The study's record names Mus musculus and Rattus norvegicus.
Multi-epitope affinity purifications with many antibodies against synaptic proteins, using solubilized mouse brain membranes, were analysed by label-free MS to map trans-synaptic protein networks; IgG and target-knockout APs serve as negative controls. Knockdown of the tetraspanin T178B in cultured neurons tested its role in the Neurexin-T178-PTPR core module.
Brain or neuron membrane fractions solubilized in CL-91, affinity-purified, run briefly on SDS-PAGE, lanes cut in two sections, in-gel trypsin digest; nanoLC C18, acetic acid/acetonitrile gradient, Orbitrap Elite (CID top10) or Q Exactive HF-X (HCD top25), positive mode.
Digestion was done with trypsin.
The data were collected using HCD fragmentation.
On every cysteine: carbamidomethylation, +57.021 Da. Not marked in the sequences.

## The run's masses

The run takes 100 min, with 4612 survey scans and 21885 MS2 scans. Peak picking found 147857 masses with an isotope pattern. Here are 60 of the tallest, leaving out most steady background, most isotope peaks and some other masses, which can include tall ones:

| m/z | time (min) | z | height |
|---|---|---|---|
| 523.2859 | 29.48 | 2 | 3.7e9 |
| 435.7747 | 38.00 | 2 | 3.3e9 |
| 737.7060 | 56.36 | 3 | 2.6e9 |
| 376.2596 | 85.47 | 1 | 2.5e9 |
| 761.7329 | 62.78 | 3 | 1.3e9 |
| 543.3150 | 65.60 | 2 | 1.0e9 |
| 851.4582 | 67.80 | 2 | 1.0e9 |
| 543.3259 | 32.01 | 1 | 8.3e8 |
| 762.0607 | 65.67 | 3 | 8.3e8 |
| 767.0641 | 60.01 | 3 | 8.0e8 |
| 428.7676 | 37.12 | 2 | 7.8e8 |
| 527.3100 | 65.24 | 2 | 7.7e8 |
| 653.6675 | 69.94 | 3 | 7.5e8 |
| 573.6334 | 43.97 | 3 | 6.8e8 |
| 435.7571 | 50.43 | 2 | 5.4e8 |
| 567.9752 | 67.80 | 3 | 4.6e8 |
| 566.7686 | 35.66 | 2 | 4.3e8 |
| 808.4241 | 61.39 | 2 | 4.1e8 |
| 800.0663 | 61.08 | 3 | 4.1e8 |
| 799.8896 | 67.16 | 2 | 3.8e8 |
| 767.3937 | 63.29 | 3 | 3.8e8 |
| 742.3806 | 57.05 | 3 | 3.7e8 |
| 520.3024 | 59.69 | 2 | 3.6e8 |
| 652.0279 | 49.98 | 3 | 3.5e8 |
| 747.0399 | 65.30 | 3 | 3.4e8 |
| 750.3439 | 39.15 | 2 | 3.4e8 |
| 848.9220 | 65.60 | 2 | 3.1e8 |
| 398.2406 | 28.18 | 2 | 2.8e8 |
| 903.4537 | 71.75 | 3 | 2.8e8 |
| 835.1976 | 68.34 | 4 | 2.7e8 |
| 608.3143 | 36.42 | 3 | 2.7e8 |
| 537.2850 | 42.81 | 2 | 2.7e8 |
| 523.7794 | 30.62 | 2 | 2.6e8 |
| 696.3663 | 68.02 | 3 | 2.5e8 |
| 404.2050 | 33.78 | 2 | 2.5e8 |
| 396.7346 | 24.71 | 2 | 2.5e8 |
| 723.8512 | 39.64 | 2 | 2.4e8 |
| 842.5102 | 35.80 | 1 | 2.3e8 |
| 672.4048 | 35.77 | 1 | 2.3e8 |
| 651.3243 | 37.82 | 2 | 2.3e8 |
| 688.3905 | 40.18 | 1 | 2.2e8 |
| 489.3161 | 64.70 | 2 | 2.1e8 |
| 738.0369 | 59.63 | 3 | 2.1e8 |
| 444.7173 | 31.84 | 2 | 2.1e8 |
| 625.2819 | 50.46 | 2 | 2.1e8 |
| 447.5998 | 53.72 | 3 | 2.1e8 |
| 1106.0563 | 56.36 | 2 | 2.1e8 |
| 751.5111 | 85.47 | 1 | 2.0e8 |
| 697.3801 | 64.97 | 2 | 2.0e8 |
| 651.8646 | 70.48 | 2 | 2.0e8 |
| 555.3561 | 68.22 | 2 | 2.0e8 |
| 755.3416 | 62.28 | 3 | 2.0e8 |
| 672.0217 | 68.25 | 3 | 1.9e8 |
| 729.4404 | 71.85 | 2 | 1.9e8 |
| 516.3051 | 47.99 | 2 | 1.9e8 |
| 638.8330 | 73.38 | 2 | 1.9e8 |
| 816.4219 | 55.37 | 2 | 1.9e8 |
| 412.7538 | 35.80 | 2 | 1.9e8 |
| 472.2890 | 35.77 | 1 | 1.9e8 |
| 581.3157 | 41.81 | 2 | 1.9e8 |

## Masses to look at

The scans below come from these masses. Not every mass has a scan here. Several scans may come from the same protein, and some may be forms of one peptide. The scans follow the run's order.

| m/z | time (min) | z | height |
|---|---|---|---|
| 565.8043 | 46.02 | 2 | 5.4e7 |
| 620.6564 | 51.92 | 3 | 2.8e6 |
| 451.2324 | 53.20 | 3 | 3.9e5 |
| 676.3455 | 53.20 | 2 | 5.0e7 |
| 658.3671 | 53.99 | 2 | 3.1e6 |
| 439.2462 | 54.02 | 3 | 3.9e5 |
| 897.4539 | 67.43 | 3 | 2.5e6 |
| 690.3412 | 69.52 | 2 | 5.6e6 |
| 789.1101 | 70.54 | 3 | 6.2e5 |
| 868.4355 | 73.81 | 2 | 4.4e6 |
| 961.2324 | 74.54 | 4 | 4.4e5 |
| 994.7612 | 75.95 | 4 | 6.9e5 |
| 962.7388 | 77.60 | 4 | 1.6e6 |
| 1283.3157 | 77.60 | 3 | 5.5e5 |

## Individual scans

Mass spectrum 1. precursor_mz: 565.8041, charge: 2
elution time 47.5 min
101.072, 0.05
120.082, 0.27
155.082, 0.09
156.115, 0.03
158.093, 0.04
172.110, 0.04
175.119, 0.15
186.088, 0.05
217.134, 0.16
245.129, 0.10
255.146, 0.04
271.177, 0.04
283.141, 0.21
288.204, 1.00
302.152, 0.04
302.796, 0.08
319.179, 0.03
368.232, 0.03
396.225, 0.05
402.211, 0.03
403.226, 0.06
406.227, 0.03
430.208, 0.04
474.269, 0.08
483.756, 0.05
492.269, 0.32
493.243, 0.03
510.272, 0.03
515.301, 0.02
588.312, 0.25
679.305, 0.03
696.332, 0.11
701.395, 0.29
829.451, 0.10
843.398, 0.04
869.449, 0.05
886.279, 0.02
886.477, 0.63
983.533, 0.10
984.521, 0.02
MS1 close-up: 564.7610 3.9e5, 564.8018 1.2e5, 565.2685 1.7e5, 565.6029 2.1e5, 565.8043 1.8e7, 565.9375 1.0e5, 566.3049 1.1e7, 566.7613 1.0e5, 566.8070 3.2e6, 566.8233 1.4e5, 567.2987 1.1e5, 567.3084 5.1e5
Sequence: FPGQLNADLR
How sure: 0.99
Competing matches: -
Peak labels:
immonium Q	101.072
immonium F	120.082
int(PG)	155.082
y1-NH3	158.093
y1	175.119
int(GQ)	186.088
a2	217.134
b2	245.129
y2-NH3	271.177
int(PGQ)	283.141
y2	288.204
b3	302.152
int(PGQL)	396.225
y3	403.226
y7-H2O++	406.227
b4	430.208
y4	474.269
y9-NH3++	483.756
y9++	492.269
int(PGQLN)	510.272
y5	588.312
y6	701.395
y7	829.451
b8	843.398
y8-NH3	869.449
y8	886.477
y9	983.533

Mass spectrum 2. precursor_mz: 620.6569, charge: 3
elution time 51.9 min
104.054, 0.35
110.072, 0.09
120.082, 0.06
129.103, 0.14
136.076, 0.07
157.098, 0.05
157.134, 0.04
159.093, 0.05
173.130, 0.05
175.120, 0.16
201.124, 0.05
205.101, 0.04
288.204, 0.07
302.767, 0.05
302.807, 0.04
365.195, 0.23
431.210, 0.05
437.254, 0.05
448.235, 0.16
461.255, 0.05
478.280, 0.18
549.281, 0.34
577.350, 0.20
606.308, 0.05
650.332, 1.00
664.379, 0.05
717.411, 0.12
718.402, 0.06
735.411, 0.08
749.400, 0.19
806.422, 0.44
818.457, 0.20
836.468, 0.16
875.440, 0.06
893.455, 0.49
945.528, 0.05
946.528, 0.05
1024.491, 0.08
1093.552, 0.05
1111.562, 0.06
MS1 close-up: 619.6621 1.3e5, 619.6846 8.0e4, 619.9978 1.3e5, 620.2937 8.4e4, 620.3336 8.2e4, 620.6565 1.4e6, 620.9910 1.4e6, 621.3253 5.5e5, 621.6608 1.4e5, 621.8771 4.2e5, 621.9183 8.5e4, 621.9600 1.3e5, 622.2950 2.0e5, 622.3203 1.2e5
Sequence: LNHLVSATMSGVTTCLR
How sure: 0.99
Competing matches: -
Peak labels:
immonium M	104.054
immonium H	110.072
int(GV-CO)	129.103
int(GV)	157.098
int(VT-CO)	173.130
y1	175.120
int(VT)	201.124
y2	288.204
b3	365.195
y3-NH3	431.210
int(HLVS)	437.254
y3	448.235
b4-NH3	461.255
b4	478.280
y4	549.281
b5	577.350
y5	650.332
b6	664.379
b7-H2O	717.411
b7	735.411
y6	749.400
y7	806.422
b8-H2O	818.457
b8	836.468
y8-H2O	875.440
y8	893.455
y9	1024.491
b11-H2O	1093.552
b11	1111.562

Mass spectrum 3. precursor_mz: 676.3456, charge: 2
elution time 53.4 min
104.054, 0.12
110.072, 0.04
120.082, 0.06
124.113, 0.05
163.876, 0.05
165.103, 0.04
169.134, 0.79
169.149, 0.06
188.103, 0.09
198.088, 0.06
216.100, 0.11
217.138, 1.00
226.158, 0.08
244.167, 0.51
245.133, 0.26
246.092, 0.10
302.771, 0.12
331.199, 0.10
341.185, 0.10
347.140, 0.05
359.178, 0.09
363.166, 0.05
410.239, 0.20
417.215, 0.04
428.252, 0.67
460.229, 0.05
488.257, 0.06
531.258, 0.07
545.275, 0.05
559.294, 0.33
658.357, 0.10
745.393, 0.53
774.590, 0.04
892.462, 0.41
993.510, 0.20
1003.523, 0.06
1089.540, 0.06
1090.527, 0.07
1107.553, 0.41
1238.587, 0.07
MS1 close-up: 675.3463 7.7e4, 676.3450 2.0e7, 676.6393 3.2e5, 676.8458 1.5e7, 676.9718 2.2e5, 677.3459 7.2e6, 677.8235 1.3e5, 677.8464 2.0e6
Sequence: IMNTFSVMPSPK
How sure: 0.99
Competing matches: -
Peak labels:
immonium M	104.054
immonium F	120.082
int(NT-CO)	188.103
int(NT-H2O)	198.088
int(NT)	216.100
a2	217.138
y2-H2O	226.158
y2	244.167
b2	245.133
int(MN)	246.092
y3	331.199
int(MNT)	347.140
b3	359.178
int(NTF)	363.166
y4-H2O	410.239
y4	428.252
y9-H2O++	488.257
y10-H2O++	545.275
y5	559.294
y6	658.357
y7	745.393
y8	892.462
y9	993.510
y10-H2O	1089.540
y10	1107.553
y11	1238.587

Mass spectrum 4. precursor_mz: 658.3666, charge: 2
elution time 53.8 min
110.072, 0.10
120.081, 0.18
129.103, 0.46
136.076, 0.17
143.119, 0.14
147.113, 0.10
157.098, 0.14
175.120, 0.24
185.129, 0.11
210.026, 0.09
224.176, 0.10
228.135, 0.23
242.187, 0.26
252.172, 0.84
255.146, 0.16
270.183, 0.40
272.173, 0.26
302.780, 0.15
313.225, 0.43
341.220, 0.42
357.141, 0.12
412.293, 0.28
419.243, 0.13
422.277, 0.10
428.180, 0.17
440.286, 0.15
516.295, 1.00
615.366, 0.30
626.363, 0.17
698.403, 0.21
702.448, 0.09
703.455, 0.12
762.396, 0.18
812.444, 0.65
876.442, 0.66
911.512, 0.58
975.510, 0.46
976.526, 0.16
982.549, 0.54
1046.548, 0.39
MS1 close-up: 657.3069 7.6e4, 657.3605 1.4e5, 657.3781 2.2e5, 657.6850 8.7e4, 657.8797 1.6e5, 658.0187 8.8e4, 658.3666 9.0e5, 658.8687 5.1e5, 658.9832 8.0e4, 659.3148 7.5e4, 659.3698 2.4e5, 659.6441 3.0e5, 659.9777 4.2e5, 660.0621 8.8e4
Sequence: [Formyl]-KLAVNM[Oxidation]VPFPR
How sure: 0.85
Competing matches: -
Peak labels:
immonium F	120.081
a1	129.103
b1	157.098
y1	175.120
int(LA)	185.129
a2	242.187
b2-H2O	252.172
y2-NH3	255.146
b2	270.183
y2	272.173
a3	313.225
b3	341.220
a4	412.293
y3	419.243
b4-H2O	422.277
b4	440.286
y4	516.295
y5	615.366
precursor-CH4SO++	626.363
y6-CH4SO	698.403
y6	762.396
y7-CH4SO	812.444
y7	876.442
y8-CH4SO	911.512
y8	975.510
y9-CH4SO	982.549
y9	1046.548

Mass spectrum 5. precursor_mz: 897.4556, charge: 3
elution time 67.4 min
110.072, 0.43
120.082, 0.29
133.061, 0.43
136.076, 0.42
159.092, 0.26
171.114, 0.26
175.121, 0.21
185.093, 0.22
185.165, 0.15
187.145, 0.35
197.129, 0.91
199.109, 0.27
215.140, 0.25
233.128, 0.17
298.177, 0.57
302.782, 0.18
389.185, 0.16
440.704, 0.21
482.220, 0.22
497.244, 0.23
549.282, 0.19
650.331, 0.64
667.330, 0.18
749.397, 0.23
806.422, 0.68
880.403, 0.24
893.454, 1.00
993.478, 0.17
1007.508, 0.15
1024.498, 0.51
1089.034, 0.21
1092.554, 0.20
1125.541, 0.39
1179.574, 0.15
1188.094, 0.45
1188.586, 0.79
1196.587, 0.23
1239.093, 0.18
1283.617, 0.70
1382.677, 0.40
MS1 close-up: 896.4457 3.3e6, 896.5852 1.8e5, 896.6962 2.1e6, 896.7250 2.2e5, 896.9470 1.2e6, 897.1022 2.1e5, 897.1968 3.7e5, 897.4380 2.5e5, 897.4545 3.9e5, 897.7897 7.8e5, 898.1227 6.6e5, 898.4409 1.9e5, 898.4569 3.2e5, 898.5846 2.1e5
Against scan 2, the neutral mass is about 830.40 Da heavier. Shared peaks include scan 2's y1, y4, y5, y6, y7, y8 and y9.
Sequence: LTTPTYGD[Dehydrated]LNHLVSATMSGVTTCLR
How sure: 0.80
Competing matches: -
Peak labels:
immonium H	110.072
immonium Y	136.076
int(TP-CO)	171.114
y1	175.121
a2	187.145
b2-H2O	197.129
int(TP)	199.109
b2	215.140
b3-H2O	298.177
y4	549.282
y5	650.331
y6	749.397
y7	806.422
y8	893.454
y19++	1007.508
y9	1024.498
y20++	1089.034
y10	1125.541
y22-NH3++	1179.574
y22++	1188.094
y22++ isotope	1188.586
y11	1196.587
y12	1283.617
y13	1382.677

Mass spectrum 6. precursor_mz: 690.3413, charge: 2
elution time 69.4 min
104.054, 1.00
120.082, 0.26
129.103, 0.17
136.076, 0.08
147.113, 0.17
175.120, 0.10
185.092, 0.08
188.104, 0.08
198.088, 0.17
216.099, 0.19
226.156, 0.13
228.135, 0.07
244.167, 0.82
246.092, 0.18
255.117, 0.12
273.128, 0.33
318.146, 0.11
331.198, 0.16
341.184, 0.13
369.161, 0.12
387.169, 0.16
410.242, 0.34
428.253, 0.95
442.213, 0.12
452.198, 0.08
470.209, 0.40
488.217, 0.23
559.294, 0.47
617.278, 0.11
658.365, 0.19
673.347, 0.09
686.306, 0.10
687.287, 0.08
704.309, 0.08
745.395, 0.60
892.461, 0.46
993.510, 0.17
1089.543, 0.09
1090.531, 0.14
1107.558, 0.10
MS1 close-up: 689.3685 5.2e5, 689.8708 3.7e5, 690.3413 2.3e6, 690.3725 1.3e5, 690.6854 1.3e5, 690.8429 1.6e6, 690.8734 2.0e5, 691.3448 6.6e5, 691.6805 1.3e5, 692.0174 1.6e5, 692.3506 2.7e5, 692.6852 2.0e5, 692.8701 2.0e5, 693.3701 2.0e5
Against scan 3, this peptide measures about 27.99 Da heavier. Shared peaks include that scan's y3, y4, y5, y6, y7, y8, y9 and y10. Shifted by that mass: scan 3's b2 to 273.128, b3 to 387.169.
Sequence: [Formyl]-IMNTFSVMPSPK
How sure: 0.85
Competing matches: -
Peak labels:
immonium M	104.054
immonium F	120.082
y1-H2O	129.103
y1	147.113
int(PS)	185.092
int(NT-CO)	188.104
int(NT-H2O)	198.088
int(NT)	216.099
y2-H2O	226.156
y2	244.167
int(MN)	246.092
b2-H2O	255.117
b2	273.128
y3	331.198
b3-H2O	369.161
b3	387.169
y4-H2O	410.242
y4	428.253
b4-H2O	470.209
b4	488.217
y5	559.294
b5-H2O	617.278
y6	658.365
b6-H2O	704.309
y7	745.395
y8	892.461
y9	993.510
y10-H2O	1089.543
y10-NH3	1090.531
y10	1107.558

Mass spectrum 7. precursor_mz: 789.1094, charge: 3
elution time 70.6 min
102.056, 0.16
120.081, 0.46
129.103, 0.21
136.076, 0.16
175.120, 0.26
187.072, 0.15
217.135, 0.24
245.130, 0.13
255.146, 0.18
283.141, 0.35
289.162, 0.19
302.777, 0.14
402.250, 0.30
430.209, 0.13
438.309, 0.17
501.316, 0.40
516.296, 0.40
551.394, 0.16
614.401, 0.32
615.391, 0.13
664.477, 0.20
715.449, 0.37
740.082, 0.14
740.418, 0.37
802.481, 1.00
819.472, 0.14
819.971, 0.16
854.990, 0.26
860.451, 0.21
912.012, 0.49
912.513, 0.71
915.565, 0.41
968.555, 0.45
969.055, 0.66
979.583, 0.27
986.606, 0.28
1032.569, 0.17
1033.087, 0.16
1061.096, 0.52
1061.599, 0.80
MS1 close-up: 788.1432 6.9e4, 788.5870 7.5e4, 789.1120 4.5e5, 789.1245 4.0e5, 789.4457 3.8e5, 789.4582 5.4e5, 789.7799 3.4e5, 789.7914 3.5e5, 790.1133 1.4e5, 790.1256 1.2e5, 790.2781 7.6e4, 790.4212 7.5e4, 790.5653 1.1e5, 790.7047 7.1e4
Sequence: FPGQLNAD[Dehydrated]LRKLAVNMVPFPR
How sure: 0.30
Competing matches: -
Peak labels:
immonium F	120.081
y1	175.120
a2	217.135
b2	245.130
y2-NH3	255.146
int(PGQ)	283.141
b4	430.209
y4	516.296
y20+++	740.082
y14++	819.472
y14++ isotope	819.971
y15++	854.990
y7	860.451
y16++	912.012
y16++ isotope	912.513
y17++	968.555
y17++ isotope	969.055
y19++	1061.096
y19++ isotope	1061.599

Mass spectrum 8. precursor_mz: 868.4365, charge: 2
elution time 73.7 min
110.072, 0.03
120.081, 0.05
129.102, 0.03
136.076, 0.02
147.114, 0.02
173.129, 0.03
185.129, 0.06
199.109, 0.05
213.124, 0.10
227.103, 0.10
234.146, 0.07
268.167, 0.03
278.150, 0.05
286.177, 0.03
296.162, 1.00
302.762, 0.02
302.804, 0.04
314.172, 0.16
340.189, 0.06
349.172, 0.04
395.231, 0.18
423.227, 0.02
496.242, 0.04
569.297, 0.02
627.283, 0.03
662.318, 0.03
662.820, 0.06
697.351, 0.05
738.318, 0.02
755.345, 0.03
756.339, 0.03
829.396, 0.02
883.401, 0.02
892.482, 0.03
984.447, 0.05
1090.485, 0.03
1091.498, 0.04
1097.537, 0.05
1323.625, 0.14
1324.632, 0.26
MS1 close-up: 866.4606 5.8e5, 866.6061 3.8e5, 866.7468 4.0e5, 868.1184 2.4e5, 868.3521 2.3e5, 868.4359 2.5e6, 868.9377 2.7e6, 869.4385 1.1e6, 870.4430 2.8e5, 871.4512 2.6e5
Sequence: [Formyl]-ALTVPELTQQMFDSK
How sure: 0.85
Competing matches: -
Peak labels:
immonium F	120.081
y1-H2O	129.102
y1	147.114
a2	185.129
int(PE-CO)	199.109
b2	213.124
int(PE)	227.103
y2	234.146
a3	286.177
b3-H2O	296.162
b3	314.172
int(PEL)	340.189
y3	349.172
b4-H2O	395.231
y4	496.242
int(PELTQ)	569.297
y5	627.283
y11++	662.318
int(PELTQQ)	697.351
y6-NH3	738.318
y6	755.345
y7	883.401
y8	984.447
y9	1097.537
y11	1323.625

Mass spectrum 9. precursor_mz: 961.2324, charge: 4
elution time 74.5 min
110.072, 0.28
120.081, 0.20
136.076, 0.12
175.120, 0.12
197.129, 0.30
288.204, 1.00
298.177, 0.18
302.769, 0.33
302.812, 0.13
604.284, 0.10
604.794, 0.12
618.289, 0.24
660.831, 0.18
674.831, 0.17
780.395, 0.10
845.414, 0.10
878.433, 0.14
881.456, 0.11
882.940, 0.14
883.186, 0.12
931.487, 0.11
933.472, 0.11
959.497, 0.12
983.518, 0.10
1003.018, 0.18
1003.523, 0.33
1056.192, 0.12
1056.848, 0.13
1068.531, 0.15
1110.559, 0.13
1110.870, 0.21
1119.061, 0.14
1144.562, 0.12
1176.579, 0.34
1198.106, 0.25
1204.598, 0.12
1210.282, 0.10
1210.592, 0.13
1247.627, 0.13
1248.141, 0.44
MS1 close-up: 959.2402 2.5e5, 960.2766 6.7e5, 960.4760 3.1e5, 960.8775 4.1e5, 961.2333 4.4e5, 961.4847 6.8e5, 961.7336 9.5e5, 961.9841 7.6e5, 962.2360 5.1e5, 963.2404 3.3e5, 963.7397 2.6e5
Sequence: LTTPTYGDLNHLVSATMSGVTTCLRFPGQLNADLR with a sodium ion in place of a proton (+21.982 Da) (unlocalised)
How sure: 0.40
Competing matches: -
Peak labels:
immonium H	110.072
immonium F	120.081
immonium Y	136.076
y1	175.120
b2-H2O	197.129
y2	288.204
b3-H2O	298.177
b11++	618.289
b12++	674.831
y13++	780.395
b16-NH3++	845.414
y15++	881.456
y17++	959.497
y9	983.518
y18++	1003.018
y18++ isotope	1003.523
y19++	1068.531
y20-NH3++	1110.559
y20++	1119.061
y22++	1198.106
y23++	1247.627

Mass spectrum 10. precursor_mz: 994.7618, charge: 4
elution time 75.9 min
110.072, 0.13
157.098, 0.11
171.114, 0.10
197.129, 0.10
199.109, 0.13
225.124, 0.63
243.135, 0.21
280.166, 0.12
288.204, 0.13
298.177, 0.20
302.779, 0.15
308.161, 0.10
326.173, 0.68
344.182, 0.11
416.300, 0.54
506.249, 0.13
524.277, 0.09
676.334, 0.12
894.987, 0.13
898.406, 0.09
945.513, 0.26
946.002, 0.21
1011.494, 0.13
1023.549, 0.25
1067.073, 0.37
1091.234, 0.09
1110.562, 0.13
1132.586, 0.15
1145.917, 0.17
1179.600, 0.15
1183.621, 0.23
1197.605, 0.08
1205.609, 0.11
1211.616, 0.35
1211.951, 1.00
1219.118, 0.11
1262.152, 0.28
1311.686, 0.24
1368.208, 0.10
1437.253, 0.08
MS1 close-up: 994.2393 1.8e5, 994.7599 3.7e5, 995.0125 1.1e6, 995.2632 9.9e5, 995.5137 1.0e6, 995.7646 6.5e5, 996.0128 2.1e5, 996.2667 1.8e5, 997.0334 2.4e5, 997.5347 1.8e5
Sequence: [Formyl]-LTTPTYGDLNHLVSATMSGVTTCLRFPGQLNADLRK
How sure: 0.40
Competing matches: -
Peak labels:
immonium H	110.072
int(GV)	157.098
int(TP-CO)	171.114
int(TP)	199.109
b2-H2O	225.124
b2	243.135
b3-H2O	326.173
b3	344.182
y3	416.300
b5-H2O	524.277
y15++	894.987
y16++	945.513
y18++	1023.549
y19++	1067.073
y30+++	1091.234
y20++	1132.586
y33+++	1211.616
y33+++ isotope	1211.951
y23++	1262.152
y24++	1311.686
y25++	1368.208

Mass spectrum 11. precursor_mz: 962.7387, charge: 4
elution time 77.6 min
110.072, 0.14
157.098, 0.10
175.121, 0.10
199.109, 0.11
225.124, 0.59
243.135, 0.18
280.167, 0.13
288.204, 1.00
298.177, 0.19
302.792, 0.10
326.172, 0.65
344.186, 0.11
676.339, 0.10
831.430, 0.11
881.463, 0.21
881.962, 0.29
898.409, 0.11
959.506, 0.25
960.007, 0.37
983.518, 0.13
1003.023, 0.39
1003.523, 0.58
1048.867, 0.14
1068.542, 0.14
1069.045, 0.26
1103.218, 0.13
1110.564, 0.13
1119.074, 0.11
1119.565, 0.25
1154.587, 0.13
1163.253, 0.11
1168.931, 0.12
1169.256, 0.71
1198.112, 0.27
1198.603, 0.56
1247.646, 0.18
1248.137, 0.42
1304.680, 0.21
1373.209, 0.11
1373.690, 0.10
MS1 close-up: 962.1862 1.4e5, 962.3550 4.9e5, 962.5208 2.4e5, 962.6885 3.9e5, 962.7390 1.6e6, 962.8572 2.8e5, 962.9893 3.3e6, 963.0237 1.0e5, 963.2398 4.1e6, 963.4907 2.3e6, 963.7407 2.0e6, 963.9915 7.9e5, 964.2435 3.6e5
Sequence: [Formyl]-LTTPTYGDLNHLVSATMSGVTTCLRFPGQLNADLR
How sure: 0.35
Competing matches: -
Peak labels:
immonium H	110.072
int(GV)	157.098
y1	175.121
int(TP)	199.109
b2-H2O	225.124
b2	243.135
y2	288.204
b3-H2O	326.172
b3	344.186
y15++	881.463
y15++ isotope	881.962
y17++	959.506
y17++ isotope	960.007
y9	983.518
y18++	1003.023
y18++ isotope	1003.523
y19++	1068.542
y19++ isotope	1069.045
y20-NH3++	1110.564
y20++	1119.074
y21++	1154.587
y32+++	1168.931
y22++	1198.112
y23++	1247.646
y23++ isotope	1248.137

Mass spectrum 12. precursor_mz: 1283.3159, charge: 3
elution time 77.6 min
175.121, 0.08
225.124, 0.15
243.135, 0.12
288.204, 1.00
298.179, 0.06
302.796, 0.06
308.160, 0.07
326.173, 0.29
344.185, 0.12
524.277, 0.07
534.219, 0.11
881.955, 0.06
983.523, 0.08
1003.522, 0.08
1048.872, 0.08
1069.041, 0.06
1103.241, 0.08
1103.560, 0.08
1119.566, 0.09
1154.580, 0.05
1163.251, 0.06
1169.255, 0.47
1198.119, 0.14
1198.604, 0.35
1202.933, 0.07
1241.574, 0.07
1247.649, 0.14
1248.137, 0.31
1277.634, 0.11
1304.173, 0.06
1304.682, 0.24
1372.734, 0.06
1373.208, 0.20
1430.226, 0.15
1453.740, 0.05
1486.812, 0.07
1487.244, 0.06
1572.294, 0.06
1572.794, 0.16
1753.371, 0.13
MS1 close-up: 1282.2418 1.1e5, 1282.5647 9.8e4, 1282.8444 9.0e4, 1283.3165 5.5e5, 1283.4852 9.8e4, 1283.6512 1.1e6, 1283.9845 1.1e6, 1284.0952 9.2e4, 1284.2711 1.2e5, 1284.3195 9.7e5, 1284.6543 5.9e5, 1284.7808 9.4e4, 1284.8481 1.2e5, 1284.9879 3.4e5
Sequence: [Formyl]-LTTPTYGDLNHLVSATMSGVTTCLRFPGQLNADLR
How sure: 0.35
Competing matches: -
Peak labels:
y1	175.121
b2-H2O	225.124
b2	243.135
y2	288.204
b3-H2O	326.173
b3	344.185
b5-H2O	524.277
int(PTYGD)	534.219
y9	983.523
y21++	1154.580
y22++	1198.119
b11	1241.574
y23++	1247.649
precursor-NH3+++	1277.634
y24++	1304.173
b13	1453.740
y29++	1572.294
y29++ isotope	1572.794

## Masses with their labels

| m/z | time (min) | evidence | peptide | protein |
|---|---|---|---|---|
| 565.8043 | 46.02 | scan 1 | FPGQLNADLR | Tubb2b (or a close relative) |
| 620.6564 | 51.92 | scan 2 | LNHLVSATMSGVTTCLR | Tubb2b (or a close relative) |
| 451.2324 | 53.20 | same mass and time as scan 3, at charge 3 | IMNTFSVMPSPK | Tubb2b (or a close relative) |
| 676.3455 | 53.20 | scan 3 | IMNTFSVMPSPK | Tubb2b (or a close relative) |
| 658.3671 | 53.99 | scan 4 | [Formyl]-KLAVNM[Oxidation]VPFPR | Tubb2b (or a close relative) |
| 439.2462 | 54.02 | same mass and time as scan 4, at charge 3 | [Formyl]-KLAVNM[Oxidation]VPFPR | Tubb2b (or a close relative) |
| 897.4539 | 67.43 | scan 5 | LTTPTYGD[Dehydrated]LNHLVSATMSGVTTCLR (uncertain) | Tubb2b (or a close relative), if the peptide is right |
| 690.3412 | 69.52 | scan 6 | [Formyl]-IMNTFSVMPSPK | Tubb2b (or a close relative) |
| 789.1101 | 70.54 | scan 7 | FPGQLNAD[Dehydrated]LRKLAVNMVPFPR (only a guess) | Tubb2b (or a close relative), if the peptide is right |
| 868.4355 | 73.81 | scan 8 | [Formyl]-ALTVPELTQQMFDSK | Tubb2b (or a close relative) |
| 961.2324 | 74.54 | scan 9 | LTTPTYGDLNHLVSATMSGVTTCLRFPGQLNADLR with a sodium ion in place of a proton (+21.982 Da); the site is not settled (only a guess) | Tubb2b (or a close relative), if the peptide is right |
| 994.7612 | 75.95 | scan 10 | [Formyl]-LTTPTYGDLNHLVSATMSGVTTCLRFPGQLNADLRK (only a guess) | Tubb2b (or a close relative), if the peptide is right |
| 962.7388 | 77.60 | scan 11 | [Formyl]-LTTPTYGDLNHLVSATMSGVTTCLRFPGQLNADLR (only a guess) | Tubb2b (or a close relative), if the peptide is right |
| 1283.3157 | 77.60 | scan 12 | [Formyl]-LTTPTYGDLNHLVSATMSGVTTCLRFPGQLNADLR (only a guess) | Tubb2b (or a close relative), if the peptide is right |

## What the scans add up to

- Scans 1, 2, 3, 4, 6 and 8: 5 peptides of Tubulin beta-2B chain (Tubb2b, Q9CWF2, Mus musculus). These scans cover residues 163-174, 225-262 and 283-297 of its 445 residues. Each could also come from a close relative. Scans 5, 7, 9, 10, 11 and 12 may belong here too.